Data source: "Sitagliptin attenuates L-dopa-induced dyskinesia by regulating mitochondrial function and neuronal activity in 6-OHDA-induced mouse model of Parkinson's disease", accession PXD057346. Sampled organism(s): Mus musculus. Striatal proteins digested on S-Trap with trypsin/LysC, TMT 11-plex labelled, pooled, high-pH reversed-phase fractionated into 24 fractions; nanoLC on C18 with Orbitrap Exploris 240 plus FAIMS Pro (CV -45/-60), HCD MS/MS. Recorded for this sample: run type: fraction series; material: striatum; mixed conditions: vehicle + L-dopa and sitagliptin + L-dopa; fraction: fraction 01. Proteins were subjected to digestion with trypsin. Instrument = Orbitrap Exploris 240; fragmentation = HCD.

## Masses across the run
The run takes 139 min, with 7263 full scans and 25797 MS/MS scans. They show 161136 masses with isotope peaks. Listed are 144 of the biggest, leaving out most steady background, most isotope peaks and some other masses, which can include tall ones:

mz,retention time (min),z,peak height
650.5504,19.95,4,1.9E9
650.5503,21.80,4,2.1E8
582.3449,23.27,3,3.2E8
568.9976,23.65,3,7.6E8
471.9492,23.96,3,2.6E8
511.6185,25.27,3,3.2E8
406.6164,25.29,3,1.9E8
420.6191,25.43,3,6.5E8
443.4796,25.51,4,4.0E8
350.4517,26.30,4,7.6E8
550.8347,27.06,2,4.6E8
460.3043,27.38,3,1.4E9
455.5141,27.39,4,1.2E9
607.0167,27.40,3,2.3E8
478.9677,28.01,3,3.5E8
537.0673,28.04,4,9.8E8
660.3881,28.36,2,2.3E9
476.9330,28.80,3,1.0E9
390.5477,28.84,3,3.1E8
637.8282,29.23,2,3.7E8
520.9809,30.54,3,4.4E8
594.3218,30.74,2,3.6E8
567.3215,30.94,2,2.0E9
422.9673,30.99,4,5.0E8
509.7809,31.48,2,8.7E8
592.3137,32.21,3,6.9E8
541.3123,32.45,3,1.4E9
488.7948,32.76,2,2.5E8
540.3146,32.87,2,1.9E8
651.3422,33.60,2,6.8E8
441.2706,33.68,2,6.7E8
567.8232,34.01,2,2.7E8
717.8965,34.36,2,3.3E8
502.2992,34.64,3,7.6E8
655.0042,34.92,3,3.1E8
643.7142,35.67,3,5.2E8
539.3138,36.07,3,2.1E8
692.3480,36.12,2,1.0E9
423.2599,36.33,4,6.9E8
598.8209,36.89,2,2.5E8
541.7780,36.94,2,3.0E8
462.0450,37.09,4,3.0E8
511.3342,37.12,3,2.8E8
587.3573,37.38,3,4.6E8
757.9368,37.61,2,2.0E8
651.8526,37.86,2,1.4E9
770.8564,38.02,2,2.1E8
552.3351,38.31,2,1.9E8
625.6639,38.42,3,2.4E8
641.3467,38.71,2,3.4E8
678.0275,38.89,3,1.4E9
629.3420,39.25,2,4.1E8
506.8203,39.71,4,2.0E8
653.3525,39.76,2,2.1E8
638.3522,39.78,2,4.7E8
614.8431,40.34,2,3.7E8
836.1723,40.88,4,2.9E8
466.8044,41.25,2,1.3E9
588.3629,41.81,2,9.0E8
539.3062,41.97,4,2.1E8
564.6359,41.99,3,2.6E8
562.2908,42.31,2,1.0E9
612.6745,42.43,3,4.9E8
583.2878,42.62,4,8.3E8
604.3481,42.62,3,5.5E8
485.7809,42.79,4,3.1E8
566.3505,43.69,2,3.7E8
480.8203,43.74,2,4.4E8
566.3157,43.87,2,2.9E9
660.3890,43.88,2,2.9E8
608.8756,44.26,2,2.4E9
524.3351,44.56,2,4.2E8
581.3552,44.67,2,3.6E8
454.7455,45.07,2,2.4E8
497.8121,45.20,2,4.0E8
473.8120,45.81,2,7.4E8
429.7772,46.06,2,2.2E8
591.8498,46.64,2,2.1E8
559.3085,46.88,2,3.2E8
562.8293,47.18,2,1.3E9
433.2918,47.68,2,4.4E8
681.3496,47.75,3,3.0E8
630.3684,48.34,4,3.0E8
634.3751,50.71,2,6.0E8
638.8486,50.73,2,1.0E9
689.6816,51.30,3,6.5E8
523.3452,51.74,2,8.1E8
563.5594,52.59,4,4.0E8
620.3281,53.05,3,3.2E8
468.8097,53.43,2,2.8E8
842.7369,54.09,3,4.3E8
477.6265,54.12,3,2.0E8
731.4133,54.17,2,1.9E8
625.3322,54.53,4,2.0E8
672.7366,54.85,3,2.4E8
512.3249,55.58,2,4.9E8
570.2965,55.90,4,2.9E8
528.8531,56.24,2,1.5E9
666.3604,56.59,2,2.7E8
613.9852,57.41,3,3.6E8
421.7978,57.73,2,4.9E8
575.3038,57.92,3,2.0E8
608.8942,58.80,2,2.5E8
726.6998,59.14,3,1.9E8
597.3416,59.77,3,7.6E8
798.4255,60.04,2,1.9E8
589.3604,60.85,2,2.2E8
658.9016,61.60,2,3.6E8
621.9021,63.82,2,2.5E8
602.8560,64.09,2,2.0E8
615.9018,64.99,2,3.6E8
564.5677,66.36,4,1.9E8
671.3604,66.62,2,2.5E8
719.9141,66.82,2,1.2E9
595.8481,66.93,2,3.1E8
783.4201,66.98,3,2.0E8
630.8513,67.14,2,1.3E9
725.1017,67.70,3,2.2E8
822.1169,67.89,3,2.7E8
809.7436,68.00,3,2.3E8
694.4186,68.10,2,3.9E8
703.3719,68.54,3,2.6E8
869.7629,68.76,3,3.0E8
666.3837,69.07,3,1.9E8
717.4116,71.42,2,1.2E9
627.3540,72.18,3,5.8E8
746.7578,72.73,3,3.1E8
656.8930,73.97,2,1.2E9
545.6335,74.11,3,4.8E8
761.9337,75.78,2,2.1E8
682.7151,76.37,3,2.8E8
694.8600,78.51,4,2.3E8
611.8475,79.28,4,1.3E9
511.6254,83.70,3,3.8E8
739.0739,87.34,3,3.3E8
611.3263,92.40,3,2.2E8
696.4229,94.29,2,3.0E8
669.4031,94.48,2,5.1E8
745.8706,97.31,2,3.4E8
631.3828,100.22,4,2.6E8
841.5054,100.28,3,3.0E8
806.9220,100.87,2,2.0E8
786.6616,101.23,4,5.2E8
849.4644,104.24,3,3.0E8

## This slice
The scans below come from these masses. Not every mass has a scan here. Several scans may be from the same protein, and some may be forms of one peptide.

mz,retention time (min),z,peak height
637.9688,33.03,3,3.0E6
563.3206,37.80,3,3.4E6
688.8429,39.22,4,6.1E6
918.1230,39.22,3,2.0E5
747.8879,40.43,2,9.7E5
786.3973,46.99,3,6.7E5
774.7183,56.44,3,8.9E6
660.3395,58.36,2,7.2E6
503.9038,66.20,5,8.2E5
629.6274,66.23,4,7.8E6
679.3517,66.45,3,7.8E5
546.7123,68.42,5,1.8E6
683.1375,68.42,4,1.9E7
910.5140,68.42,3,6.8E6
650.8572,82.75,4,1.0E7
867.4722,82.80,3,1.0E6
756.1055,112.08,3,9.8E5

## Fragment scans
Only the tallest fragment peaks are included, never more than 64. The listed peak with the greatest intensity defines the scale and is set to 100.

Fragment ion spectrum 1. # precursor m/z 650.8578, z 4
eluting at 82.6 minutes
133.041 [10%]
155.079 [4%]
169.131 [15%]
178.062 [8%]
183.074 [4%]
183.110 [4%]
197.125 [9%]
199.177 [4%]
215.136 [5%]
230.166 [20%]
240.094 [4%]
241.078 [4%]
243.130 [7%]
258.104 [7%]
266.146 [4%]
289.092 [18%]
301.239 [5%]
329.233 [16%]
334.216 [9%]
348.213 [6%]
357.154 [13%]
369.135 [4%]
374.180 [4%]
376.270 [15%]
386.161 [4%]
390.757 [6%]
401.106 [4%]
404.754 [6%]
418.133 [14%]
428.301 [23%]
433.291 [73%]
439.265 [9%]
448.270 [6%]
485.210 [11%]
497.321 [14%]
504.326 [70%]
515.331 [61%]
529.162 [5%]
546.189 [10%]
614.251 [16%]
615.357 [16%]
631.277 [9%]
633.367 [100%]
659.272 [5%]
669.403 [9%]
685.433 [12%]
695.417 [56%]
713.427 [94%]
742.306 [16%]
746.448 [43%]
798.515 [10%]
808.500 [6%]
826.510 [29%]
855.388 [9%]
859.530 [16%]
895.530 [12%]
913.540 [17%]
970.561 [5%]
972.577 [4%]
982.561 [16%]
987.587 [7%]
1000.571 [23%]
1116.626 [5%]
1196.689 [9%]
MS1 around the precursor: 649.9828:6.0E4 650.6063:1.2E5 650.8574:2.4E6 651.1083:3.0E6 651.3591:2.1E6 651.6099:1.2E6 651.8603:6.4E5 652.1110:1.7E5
Peptide matches:
- (tmt)-VVSPTISSPVC(cam)QEQLIEAGK(tmt) - 0.99
Protein: Talin-2 (Tln2, Q71LX4)
Peak identities: 376.270 y1, 433.291 y2, 504.326 y3, 633.367 y4, 746.448 y5, 859.530 y6, 987.587 y7, 1116.626 y8, 329.233 b1, 428.301 b2, 515.331 b3, 713.427 b5, 826.510 b6, 913.540 b7, 1000.571 b8, 1196.689 b10, 615.357 y4-H2O, 970.561 y7-NH3, 497.321 b3-H2O, 695.417 b5-H2O, 808.500 b6-H2O, 895.530 b7-H2O, 982.561 b8-H2O, 301.239 a1, 685.433 a5, 798.515 a6, 972.577 a8, 169.131 internal-PV-CO, 197.125 internal-PV, 215.136 internal-TI, 240.094 internal-QE-H2O, 243.130 internal-IE, 258.104 internal-QE, 289.092 internal-C(cam)Q, 357.154 internal-PVC(cam), 386.161 internal-QEQ, 418.133 internal-C(cam)QE, 485.210 internal-PVC(cam)Q, 546.189 internal-C(cam)QEQ, 614.251 internal-PVC(cam)QE, 742.306 internal-PVC(cam)QEQ, 133.041 imm(C(cam)), 230.166 tag ion

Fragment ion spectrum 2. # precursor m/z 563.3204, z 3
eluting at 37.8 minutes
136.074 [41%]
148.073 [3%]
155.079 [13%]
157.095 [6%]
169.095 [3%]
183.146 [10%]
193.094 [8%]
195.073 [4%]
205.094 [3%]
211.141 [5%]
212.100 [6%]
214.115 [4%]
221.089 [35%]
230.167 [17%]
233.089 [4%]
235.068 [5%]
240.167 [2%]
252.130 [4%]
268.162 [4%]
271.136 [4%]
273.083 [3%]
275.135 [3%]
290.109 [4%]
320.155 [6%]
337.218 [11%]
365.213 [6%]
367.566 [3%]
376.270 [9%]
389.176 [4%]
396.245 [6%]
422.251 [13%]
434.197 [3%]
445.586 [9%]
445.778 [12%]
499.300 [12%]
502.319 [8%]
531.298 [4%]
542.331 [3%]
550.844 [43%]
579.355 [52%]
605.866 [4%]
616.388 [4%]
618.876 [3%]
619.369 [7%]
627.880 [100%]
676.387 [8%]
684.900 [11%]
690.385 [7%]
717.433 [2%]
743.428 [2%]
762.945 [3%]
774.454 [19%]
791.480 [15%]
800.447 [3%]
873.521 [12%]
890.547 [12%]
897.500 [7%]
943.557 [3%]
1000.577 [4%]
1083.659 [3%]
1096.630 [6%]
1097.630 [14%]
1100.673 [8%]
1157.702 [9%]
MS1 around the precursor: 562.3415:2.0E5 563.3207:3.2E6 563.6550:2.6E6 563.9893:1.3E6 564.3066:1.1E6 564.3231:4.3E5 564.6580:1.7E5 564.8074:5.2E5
Peptide matches:
- YGVNPGPIVGTTRK(tmt) - 0.99
Protein: Lamina-associated polypeptide 2, isoforms beta/delta/epsilon/gamma (Tmpo, Q61029)
Peak identities: 376.270 y1, 791.480 y5, 396.245 y5++, 890.547 y6, 445.778 y6++, 502.319 y7++, 1100.673 y8, 550.844 y8++, 1157.702 y9, 579.355 y9++, 627.880 y10++, 684.900 y11++, 762.945 y13++, 221.089 b2, 320.155 b3, 434.197 b4, 616.388 y3-NH3, 717.433 y4-NH3, 774.454 y5-NH3, 873.521 y6-NH3, 1083.659 y8-NH3, 542.331 y8-NH3++, 618.876 y10-H2O++, 619.369 y10-NH3++, 676.387 y11-NH3++, 193.094 a2, 155.079 internal-PG, 157.095 internal-GV, 183.146 internal-PI-CO, 211.141 internal-PI, 212.100 internal-NP, 214.115 internal-VN, 252.130 internal-PGP, 268.162 internal-GPI, 271.136 internal-GVN, 365.213 internal-PGPI, 136.074 imm(Y), 230.167 tag ion

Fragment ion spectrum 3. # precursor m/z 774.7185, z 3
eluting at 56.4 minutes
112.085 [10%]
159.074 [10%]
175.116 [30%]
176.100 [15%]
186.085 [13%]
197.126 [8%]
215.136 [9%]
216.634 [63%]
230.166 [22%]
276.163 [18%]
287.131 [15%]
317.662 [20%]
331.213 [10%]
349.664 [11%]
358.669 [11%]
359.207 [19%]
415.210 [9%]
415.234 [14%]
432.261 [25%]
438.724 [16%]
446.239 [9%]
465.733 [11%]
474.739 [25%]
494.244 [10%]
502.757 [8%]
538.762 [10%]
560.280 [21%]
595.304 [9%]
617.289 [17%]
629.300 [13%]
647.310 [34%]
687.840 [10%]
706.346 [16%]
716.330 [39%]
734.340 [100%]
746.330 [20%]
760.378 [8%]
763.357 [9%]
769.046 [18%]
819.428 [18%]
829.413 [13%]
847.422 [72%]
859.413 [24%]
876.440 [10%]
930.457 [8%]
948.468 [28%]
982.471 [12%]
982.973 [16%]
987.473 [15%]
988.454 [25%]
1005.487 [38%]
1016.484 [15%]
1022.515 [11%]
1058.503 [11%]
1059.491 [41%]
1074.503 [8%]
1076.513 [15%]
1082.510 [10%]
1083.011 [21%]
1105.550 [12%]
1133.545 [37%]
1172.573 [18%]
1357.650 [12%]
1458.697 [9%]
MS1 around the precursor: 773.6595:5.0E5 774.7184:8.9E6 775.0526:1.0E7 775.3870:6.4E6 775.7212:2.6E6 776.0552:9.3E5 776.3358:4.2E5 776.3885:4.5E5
Peptide matches:
- (tmt)-ESNSSLTGQLAELESDRTR - 0.99
Protein: Coiled-coil domain-containing protein 136 (Ccdc136, Q3TVA9)
Peak identities: 175.116 y1, 276.163 y2, 432.261 y3, 216.634 y3++, 317.662 y5++, 763.357 y6, 876.440 y7, 438.724 y7++, 1076.513 y9, 538.762 y9++, 595.304 y10++, 687.840 y12++, 982.471 y18++, 359.207 b1, 446.239 b2, 560.280 b3, 647.310 b4, 734.340 b5, 847.422 b6, 948.468 b7, 1005.487 b8, 1133.545 b9, 415.234 y3-NH3, 617.289 y5-NH3, 746.330 y6-NH3, 859.413 y7-NH3, 987.473 y8-H2O, 988.454 y8-NH3, 494.244 y8-H2O++, 1058.503 y9-H2O, 1059.491 y9-NH3, 1172.573 y10-NH3, 1357.650 y12-NH3, 1458.697 y13-NH3, 629.300 b4-H2O, 716.330 b5-H2O, 829.413 b6-H2O, 930.457 b7-H2O, 331.213 a1, 706.346 a5, 819.428 a6, 1105.550 a9, 769.046 precursor-NH3+++, 159.074 internal-TG, 186.085 internal-GQ, 197.126 internal-LT-H2O, 215.136 internal-LT, 287.131 internal-TGQ, 112.085 imm(R-NH3), 230.166 tag ion, 982.973 y18++ M+1

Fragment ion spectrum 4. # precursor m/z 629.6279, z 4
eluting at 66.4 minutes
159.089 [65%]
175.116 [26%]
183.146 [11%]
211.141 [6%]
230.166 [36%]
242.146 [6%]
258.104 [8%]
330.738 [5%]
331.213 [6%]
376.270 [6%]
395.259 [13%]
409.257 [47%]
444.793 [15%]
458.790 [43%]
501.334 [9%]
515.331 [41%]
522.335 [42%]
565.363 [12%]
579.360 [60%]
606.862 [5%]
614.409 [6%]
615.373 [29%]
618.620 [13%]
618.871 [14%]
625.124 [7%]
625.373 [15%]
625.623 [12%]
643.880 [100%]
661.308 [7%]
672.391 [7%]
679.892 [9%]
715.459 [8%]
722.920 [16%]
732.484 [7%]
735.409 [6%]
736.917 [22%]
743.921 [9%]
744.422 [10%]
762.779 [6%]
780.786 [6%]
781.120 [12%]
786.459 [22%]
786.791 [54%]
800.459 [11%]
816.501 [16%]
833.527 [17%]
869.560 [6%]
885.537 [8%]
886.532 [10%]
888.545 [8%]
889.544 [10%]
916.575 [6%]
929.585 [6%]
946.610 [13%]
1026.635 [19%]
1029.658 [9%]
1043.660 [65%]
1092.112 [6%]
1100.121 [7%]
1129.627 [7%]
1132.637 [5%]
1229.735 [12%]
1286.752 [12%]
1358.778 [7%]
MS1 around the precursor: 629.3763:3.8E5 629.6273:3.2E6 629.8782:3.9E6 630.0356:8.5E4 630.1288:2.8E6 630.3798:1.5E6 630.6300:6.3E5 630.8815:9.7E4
Peptide matches:
- (tmt)-TK(tmt)EVLQEWPLTTVK(tmt)R - 0.99
Protein: Talin-2 (Tln2, Q71LX4)
Peak identities: 175.116 y1, 732.484 y4, 833.527 y5, 946.610 y6, 1043.660 y7, 522.335 y7++, 1229.735 y8, 615.373 y8++, 1358.778 y9, 679.892 y9++, 743.921 y10++, 800.459 y11++, 331.213 b1, 409.257 b3++, 916.575 b4, 458.790 b4++, 1029.658 b5, 515.331 b5++, 579.360 b6++, 1286.752 b7, 643.880 b7++, 736.917 b8++, 614.409 y3-NH3, 715.459 y4-NH3, 816.501 y5-NH3, 929.585 y6-NH3, 1026.635 y7-NH3, 606.862 y8-NH3++, 735.409 y10-NH3++, 625.124 precursor-H2O++++, 625.373 precursor-NH3++++, 183.146 internal-PL-CO, 211.141 internal-PL, 242.146 internal-LQ, 258.104 internal-QE, 159.089 imm(W), 230.166 tag ion, 625.623 precursor-NH3++++ M+1, 744.422 y10++ M+1

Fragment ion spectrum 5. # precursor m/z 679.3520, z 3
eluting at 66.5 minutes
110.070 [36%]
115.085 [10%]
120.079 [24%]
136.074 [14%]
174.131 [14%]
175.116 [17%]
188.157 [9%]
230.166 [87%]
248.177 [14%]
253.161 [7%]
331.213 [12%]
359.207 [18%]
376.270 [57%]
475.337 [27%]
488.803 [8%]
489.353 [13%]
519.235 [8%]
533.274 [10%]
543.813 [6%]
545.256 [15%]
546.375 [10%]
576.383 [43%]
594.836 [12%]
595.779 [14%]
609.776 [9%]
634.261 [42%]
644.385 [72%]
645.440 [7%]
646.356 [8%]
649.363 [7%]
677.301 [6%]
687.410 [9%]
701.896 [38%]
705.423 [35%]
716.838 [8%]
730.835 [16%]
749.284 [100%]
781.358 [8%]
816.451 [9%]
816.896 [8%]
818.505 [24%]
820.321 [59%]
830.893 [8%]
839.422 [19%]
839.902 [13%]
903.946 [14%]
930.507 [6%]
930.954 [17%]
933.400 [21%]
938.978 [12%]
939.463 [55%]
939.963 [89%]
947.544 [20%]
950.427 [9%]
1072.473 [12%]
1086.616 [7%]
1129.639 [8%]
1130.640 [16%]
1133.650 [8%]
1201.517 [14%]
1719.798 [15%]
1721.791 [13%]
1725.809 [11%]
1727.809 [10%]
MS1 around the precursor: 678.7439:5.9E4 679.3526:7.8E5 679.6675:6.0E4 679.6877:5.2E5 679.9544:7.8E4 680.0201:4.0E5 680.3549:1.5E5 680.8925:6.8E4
Peptide matches:
- (tmt)-EC(cam)DN(deam)ALRELETVK(tmt) - 0.99
Protein: Talin-2 (Tln2, Q71LX4)
Peak identities: 376.270 y1, 475.337 y2, 576.383 y3, 705.423 y4, 818.505 y5, 947.544 y6, 644.385 y9++, 701.896 y10++, 839.422 y12++, 359.207 b1, 519.235 b2, 634.261 b3, 749.284 b4, 820.321 b5, 933.400 b6, 545.256 b7++, 609.776 b8++, 730.835 b10++, 781.358 b11++, 830.893 b12++, 687.410 y4-H2O, 1086.616 y7-NH3, 543.813 y7-NH3++, 1072.473 b7-NH3, 1201.517 b8-NH3, 331.213 a1, 230.166 tag ion

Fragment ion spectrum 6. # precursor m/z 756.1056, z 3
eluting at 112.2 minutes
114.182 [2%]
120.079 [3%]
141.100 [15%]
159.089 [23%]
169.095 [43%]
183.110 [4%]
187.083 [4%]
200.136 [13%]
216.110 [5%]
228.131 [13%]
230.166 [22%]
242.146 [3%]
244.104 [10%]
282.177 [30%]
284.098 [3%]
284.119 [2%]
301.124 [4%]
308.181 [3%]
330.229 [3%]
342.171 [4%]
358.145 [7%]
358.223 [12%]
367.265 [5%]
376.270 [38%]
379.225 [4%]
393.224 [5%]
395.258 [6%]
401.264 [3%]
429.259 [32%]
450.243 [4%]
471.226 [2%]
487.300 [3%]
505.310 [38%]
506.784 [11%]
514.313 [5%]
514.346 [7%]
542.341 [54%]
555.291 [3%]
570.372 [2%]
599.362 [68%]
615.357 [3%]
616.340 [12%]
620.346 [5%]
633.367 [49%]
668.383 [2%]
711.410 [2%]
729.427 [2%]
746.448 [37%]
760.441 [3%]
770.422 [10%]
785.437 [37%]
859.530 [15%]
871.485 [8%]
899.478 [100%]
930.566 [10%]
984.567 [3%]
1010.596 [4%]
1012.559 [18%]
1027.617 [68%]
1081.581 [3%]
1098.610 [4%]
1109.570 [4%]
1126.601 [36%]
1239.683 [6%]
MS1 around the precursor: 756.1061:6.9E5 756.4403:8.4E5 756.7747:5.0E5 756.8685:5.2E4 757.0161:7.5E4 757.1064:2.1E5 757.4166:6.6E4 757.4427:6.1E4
Peptide matches:
- (tmt)-QAIGWNINIPALLQEK(tmt) - 0.99
Protein: WD repeat-containing protein 37 (Wdr37, Q8CBE3)
Peak identities: 376.270 y1, 505.310 y2, 633.367 y3, 746.448 y4, 859.530 y5, 930.566 y6, 1027.617 y7, 514.313 y7++, 358.223 b1, 429.259 b2, 542.341 b3, 599.362 b4, 785.437 b5, 899.478 b6, 1012.559 b7, 1126.601 b8, 1239.683 b9, 487.300 y2-H2O, 615.357 y3-H2O, 616.340 y3-NH3, 308.181 y3-H2O++, 729.427 y4-NH3, 1010.596 y7-NH3, 1109.570 b8-NH3, 330.229 a1, 401.264 a2, 514.346 a3, 871.485 a6, 984.567 a7, 1098.610 a8, 141.100 internal-PA-CO, 169.095 internal-PA, 200.136 internal-NI-CO, 216.110 internal-GW-CO, 228.131 internal-NI, 242.146 internal-LQ, 244.104 internal-GW, 282.177 internal-IPA, 301.124 internal-WN, 342.171 internal-NIN, 358.145 internal-GWN, 395.258 internal-IPAL, 471.226 internal-IGWN, 159.089 imm(W), 230.166 tag ion

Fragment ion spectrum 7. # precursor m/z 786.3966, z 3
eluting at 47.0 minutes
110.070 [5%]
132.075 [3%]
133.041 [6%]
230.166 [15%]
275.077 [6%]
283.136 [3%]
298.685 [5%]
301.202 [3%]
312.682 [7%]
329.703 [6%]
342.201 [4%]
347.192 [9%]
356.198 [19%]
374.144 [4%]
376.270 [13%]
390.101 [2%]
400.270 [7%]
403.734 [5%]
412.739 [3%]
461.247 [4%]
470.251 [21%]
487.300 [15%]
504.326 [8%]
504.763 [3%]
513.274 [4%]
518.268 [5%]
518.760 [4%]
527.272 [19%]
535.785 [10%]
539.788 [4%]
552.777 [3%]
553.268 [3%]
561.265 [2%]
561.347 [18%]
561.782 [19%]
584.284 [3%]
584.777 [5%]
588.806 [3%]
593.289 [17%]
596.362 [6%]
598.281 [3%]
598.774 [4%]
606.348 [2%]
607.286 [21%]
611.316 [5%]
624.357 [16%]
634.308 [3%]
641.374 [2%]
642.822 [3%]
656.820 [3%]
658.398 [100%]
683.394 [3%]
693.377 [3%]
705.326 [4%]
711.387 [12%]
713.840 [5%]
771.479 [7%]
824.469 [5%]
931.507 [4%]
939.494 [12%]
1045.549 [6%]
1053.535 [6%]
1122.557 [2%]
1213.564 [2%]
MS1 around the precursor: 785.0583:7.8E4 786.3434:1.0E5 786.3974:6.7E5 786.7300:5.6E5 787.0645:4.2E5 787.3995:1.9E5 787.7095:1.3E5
Peptide matches:
- (tmt)-AVSHSLN(deam)NC(cam)VNC(cam)LPGQK(tmt) - 0.98
Protein: Talin-2 (Tln2, Q71LX4)
Peak identities: 376.270 y1, 504.326 y2, 561.347 y3, 658.398 y4, 329.703 y4++, 771.479 y5, 931.507 y6, 1045.549 y7, 301.202 b1, 400.270 b2, 487.300 b3, 624.357 b4, 312.682 b4++, 711.387 b5, 356.198 b5++, 824.469 b6, 412.739 b6++, 939.494 b7, 470.251 b7++, 1053.535 b8, 527.272 b8++, 1213.564 b9, 607.286 b9++, 656.820 b10++, 713.840 b11++, 641.374 y4-NH3, 606.348 b4-H2O, 693.377 b5-H2O, 347.192 b5-H2O++, 403.734 b6-H2O++, 461.247 b7-H2O++, 518.268 b8-H2O++, 518.760 b8-NH3++, 598.281 b9-H2O++, 598.774 b9-NH3++, 705.326 b11-NH3++, 596.362 a4, 683.394 a5, 275.077 internal-NC(cam), 283.136 internal-PGQ, 374.144 internal-NC(cam)V, 390.101 internal-N(deam)NC(cam), 110.070 imm(H), 133.041 imm(C(cam)), 230.166 tag ion

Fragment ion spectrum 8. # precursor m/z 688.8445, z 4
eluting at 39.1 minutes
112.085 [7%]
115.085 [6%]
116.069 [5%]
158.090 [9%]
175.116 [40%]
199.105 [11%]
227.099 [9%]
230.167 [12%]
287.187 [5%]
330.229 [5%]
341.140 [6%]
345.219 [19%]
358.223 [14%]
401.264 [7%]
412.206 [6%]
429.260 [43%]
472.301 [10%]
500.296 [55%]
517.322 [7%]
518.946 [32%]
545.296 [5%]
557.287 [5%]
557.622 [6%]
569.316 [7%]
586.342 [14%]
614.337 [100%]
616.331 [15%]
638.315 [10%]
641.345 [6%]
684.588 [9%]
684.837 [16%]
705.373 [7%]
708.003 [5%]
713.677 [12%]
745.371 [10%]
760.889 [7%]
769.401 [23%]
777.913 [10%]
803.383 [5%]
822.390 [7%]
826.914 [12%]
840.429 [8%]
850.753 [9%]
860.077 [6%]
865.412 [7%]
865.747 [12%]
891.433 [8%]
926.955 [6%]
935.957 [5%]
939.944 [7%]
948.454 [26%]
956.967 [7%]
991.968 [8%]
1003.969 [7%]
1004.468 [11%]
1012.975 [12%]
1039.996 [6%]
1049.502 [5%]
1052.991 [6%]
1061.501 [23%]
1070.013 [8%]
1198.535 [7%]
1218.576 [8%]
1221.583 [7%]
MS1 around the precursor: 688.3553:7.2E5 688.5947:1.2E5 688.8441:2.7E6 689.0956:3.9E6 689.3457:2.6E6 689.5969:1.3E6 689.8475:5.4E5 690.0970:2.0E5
Peptide matches:
- (tmt)-GAAANPENEDQQQRLREAAEGLR - 0.99
Protein: Talin-2 (Tln2, Q71LX4)
Peak identities: 175.116 y1, 345.219 y3, 545.296 y5, 616.331 y6, 745.371 y7, 777.913 y13++, 518.946 y13+++, 557.287 y14+++, 956.967 y16++, 638.315 y16+++, 1070.013 y18++, 713.677 y18+++, 287.187 b1, 358.223 b2, 429.260 b3, 500.296 b4, 614.337 b5, 840.429 b7, 1198.535 b10, 803.383 b20+++, 822.390 b21+++, 158.090 y1-NH3, 641.345 y11-NH3++, 705.373 y12-NH3++, 769.401 y13-NH3++, 826.914 y14-NH3++, 891.433 y15-NH3++, 948.454 y16-NH3++, 1012.975 y17-NH3++, 1061.501 y18-NH3++, 330.229 a2, 401.264 a3, 472.301 a4, 586.342 a5, 684.588 precursor-NH3++++, 199.105 internal-PE-CO, 227.099 internal-PE, 341.140 internal-NPE, 112.085 imm(R-NH3), 230.167 tag ion, 557.622 y14+++ M+1, 684.837 precursor-NH3++++ M+1

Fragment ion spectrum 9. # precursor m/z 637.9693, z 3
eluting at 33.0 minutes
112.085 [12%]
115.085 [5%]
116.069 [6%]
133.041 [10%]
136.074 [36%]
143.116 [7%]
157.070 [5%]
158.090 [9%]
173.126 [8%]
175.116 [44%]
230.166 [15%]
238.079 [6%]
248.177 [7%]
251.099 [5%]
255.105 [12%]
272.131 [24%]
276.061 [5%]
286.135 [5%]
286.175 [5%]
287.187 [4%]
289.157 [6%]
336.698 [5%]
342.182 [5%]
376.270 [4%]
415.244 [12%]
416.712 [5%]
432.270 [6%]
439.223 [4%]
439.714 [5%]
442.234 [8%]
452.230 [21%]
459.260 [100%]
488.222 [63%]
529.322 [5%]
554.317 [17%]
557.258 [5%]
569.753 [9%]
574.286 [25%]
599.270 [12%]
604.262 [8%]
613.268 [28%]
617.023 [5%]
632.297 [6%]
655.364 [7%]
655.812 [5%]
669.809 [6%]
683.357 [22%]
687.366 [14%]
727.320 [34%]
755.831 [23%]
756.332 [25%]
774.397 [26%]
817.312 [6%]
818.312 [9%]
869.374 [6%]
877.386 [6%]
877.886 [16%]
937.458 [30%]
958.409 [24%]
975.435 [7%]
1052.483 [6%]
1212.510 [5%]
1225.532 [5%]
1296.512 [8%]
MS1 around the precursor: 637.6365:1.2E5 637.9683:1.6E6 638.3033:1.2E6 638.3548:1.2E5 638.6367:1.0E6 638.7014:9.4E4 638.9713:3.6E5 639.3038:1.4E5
Peptide matches:
- (tmt)-GQREC(cam)DYSIDGINR - 0.99
Protein: Talin-2 (Tln2, Q71LX4)
Peak identities: 175.116 y1, 289.157 y2, 459.260 y4, 574.286 y5, 687.366 y6, 774.397 y7, 937.458 y8, 1052.483 y9, 1212.510 y10, 287.187 b1, 415.244 b2, 286.175 b3++, 975.435 b6, 488.222 b6++, 569.753 b7++, 1225.532 b8, 613.268 b8++, 669.809 b9++, 727.320 b10++, 755.831 b11++, 158.090 y1-NH3, 272.131 y2-NH3, 442.234 y4-NH3, 557.258 y5-NH3, 554.317 b3-NH3, 683.357 b4-NH3, 342.182 b4-NH3++, 958.409 b6-NH3, 604.262 b8-H2O++, 632.297 precursor-NH3+++, 251.099 internal-YS, 276.061 internal-C(cam)D, 286.135 internal-IDG, 112.085 imm(R-NH3), 133.041 imm(C(cam)), 136.074 imm(Y), 230.166 tag ion, 756.332 b11++ M+1

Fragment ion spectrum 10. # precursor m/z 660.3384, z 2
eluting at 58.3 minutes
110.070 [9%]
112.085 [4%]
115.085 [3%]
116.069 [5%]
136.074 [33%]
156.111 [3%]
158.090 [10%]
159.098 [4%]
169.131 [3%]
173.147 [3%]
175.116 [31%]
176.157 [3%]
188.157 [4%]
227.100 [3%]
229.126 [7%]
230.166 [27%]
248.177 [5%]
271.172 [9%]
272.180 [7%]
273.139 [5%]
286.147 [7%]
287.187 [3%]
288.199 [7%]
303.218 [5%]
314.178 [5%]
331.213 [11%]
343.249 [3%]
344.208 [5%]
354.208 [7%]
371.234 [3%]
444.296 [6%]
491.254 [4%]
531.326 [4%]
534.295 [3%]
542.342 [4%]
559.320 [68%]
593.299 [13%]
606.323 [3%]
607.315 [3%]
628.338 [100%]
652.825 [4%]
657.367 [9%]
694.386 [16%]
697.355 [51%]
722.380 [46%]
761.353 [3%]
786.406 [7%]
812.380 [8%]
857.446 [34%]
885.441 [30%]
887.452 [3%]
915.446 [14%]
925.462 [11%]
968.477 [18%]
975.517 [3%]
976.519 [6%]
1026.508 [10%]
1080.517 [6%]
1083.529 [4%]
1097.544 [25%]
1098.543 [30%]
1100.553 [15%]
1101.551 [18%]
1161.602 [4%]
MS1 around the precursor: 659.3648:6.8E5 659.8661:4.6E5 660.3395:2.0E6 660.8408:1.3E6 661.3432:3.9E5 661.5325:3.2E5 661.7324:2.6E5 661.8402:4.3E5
Peptide matches:
- (tmt)-TLDYYM(ox)LR - 0.99
Protein: Talin-2 (Tln2, Q71LX4)
Peak identities: 175.116 y1, 288.199 y2, 761.353 y5, 331.213 b1, 444.296 b2, 559.320 b3, 722.380 b4, 885.441 b5, 158.090 y1-NH3, 271.172 y2-NH3, 371.234 y3-CH4SO, 534.295 y4-CH4SO, 697.355 y5-CH4SO, 812.380 y6-CH4SO, 925.462 y7-CH4SO, 968.477 b6-CH4SO, 303.218 a1, 531.326 a3, 694.386 a4, 857.446 a5, 628.338 precursor-CH4SO++, 112.085 imm(R-NH3), 136.074 imm(Y), 230.166 tag ion

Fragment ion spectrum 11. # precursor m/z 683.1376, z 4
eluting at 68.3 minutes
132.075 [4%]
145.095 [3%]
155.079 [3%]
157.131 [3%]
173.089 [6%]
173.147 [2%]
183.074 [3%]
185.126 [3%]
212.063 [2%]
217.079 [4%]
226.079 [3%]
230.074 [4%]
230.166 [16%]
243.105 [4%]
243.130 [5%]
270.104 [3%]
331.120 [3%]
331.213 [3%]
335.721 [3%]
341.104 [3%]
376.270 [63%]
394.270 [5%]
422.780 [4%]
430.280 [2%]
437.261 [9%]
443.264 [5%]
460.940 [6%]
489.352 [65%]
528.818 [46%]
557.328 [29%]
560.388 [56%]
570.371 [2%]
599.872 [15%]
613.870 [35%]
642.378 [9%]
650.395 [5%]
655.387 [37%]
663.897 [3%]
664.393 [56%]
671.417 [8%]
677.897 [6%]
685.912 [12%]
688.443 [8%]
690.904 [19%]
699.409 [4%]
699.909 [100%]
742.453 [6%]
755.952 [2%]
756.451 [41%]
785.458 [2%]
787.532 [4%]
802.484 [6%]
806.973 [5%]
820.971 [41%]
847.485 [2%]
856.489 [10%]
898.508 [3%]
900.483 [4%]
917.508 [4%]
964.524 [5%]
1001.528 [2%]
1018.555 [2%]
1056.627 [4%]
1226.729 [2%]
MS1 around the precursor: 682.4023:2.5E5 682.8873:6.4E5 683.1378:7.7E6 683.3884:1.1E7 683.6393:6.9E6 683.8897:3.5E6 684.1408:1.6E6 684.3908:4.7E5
Peptide matches:
- (tmt)-TVK(tmt)GPDGLTALEATDNQAIK(tmt) - 0.99
Protein: Myotrophin (Mtpn, P62774)
Peak identities: 376.270 y1, 489.352 y2, 560.388 y3, 688.443 y4, 802.484 y5, 917.508 y6, 1018.555 y7, 331.213 b1, 430.280 b2, 787.532 b3, 394.270 b3++, 422.780 b4++, 1056.627 b6, 528.818 b6++, 557.328 b7++, 1226.729 b8, 613.870 b8++, 664.393 b9++, 699.909 b10++, 756.451 b11++, 820.971 b12++, 856.489 b13++, 964.524 b15++, 671.417 y4-NH3, 785.458 y5-NH3, 900.483 y6-NH3, 1001.528 y7-NH3, 655.387 b9-H2O++, 690.904 b10-H2O++, 847.485 b13-H2O++, 898.508 b14-NH3++, 145.095 internal-TA-CO, 155.079 internal-GP, 157.131 internal-AL-CO, 173.089 internal-TA, 185.126 internal-AL, 217.079 internal-TD, 230.074 internal-DN, 243.105 internal-NQ, 243.130 internal-LE, 270.104 internal-GPD, 331.120 internal-TDN, 230.166 tag ion

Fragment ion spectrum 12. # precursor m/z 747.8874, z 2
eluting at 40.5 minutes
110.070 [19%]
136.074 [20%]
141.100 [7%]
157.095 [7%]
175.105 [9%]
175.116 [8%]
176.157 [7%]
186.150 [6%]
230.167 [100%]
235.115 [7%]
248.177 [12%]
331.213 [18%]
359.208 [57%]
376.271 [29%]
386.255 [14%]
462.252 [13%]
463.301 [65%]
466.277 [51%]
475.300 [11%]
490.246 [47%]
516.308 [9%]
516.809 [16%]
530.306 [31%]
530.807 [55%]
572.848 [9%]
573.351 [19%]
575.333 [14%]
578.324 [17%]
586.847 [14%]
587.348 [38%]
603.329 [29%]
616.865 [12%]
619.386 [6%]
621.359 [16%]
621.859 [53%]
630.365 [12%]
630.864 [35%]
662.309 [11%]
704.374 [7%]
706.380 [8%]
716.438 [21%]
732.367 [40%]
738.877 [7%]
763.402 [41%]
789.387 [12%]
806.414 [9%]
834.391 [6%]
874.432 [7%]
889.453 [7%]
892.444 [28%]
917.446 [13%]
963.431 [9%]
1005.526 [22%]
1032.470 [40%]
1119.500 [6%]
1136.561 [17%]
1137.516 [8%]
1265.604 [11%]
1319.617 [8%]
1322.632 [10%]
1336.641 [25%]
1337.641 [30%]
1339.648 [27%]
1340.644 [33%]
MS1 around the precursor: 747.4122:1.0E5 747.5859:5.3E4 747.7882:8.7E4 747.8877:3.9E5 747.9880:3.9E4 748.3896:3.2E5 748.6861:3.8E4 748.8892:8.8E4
Peptide matches:
- (tmt)-EMLEGQDSK(tmt) - 0.99
Protein: WD repeat-containing protein 37 (Wdr37, Q8CBE3)
Peak identities: 376.271 y1, 463.301 y2, 578.324 y3, 706.380 y4, 763.402 y5, 892.444 y6, 1005.526 y7, 1136.561 y8, 359.208 b1, 490.246 b2, 603.329 b3, 732.367 b4, 789.387 b5, 917.446 b6, 1032.470 b7, 1119.500 b8, 874.432 y6-H2O, 331.213 a1, 462.252 a2, 575.333 a3, 704.374 a4, 889.453 a6, 738.877 precursor-H2O++, 230.167 tag ion

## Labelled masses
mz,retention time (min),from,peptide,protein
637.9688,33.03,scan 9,(tmt)-GQREC(cam)DYSIDGINR,Tln2
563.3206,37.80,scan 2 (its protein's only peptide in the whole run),YGVNPGPIVGTTRK(tmt),Tmpo (rests on one peptide)
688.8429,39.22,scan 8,(tmt)-GAAANPENEDQQQRLREAAEGLR,Tln2
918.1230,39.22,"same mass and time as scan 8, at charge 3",(tmt)-GAAANPENEDQQQRLREAAEGLR,Tln2
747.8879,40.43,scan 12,(tmt)-EMLEGQDSK(tmt),Wdr37
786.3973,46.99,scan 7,(tmt)-AVSHSLN(deam)NC(cam)VNC(cam)LPGQK(tmt),Tln2
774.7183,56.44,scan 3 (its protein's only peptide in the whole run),(tmt)-ESNSSLTGQLAELESDRTR,Ccdc136 (rests on one peptide)
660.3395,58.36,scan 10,(tmt)-TLDYYM(ox)LR,Tln2
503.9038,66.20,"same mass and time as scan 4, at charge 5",(tmt)-TK(tmt)EVLQEWPLTTVK(tmt)R,Tln2
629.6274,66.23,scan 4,(tmt)-TK(tmt)EVLQEWPLTTVK(tmt)R,Tln2
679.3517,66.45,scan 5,(tmt)-EC(cam)DN(deam)ALRELETVK(tmt),Tln2
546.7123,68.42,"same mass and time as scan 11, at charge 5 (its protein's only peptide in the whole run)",(tmt)-TVK(tmt)GPDGLTALEATDNQAIK(tmt),Mtpn (rests on one peptide)
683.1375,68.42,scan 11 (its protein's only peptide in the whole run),(tmt)-TVK(tmt)GPDGLTALEATDNQAIK(tmt),Mtpn (rests on one peptide)
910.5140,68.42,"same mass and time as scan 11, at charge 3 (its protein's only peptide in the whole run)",(tmt)-TVK(tmt)GPDGLTALEATDNQAIK(tmt),Mtpn (rests on one peptide)
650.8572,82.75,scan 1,(tmt)-VVSPTISSPVC(cam)QEQLIEAGK(tmt),Tln2
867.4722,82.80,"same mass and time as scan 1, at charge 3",(tmt)-VVSPTISSPVC(cam)QEQLIEAGK(tmt),Tln2
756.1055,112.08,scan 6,(tmt)-QAIGWNINIPALLQEK(tmt),Wdr37

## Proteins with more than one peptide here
- Scans 1, 4, 5, 7, 8, 9 and 10: 7 peptides of Talin-2 (Tln2, Q71LX4). These scans cover residues 69-76, 347-361, 726-745, 880-902, 1194-1210, 1365-1377 and 1660-1673 of its 2375 residues.
- Scans 6 and 12: 2 peptides of WD repeat-containing protein 37 (Wdr37, Q8CBE3). These scans cover residues 41-49 and 481-496 of its 496 residues.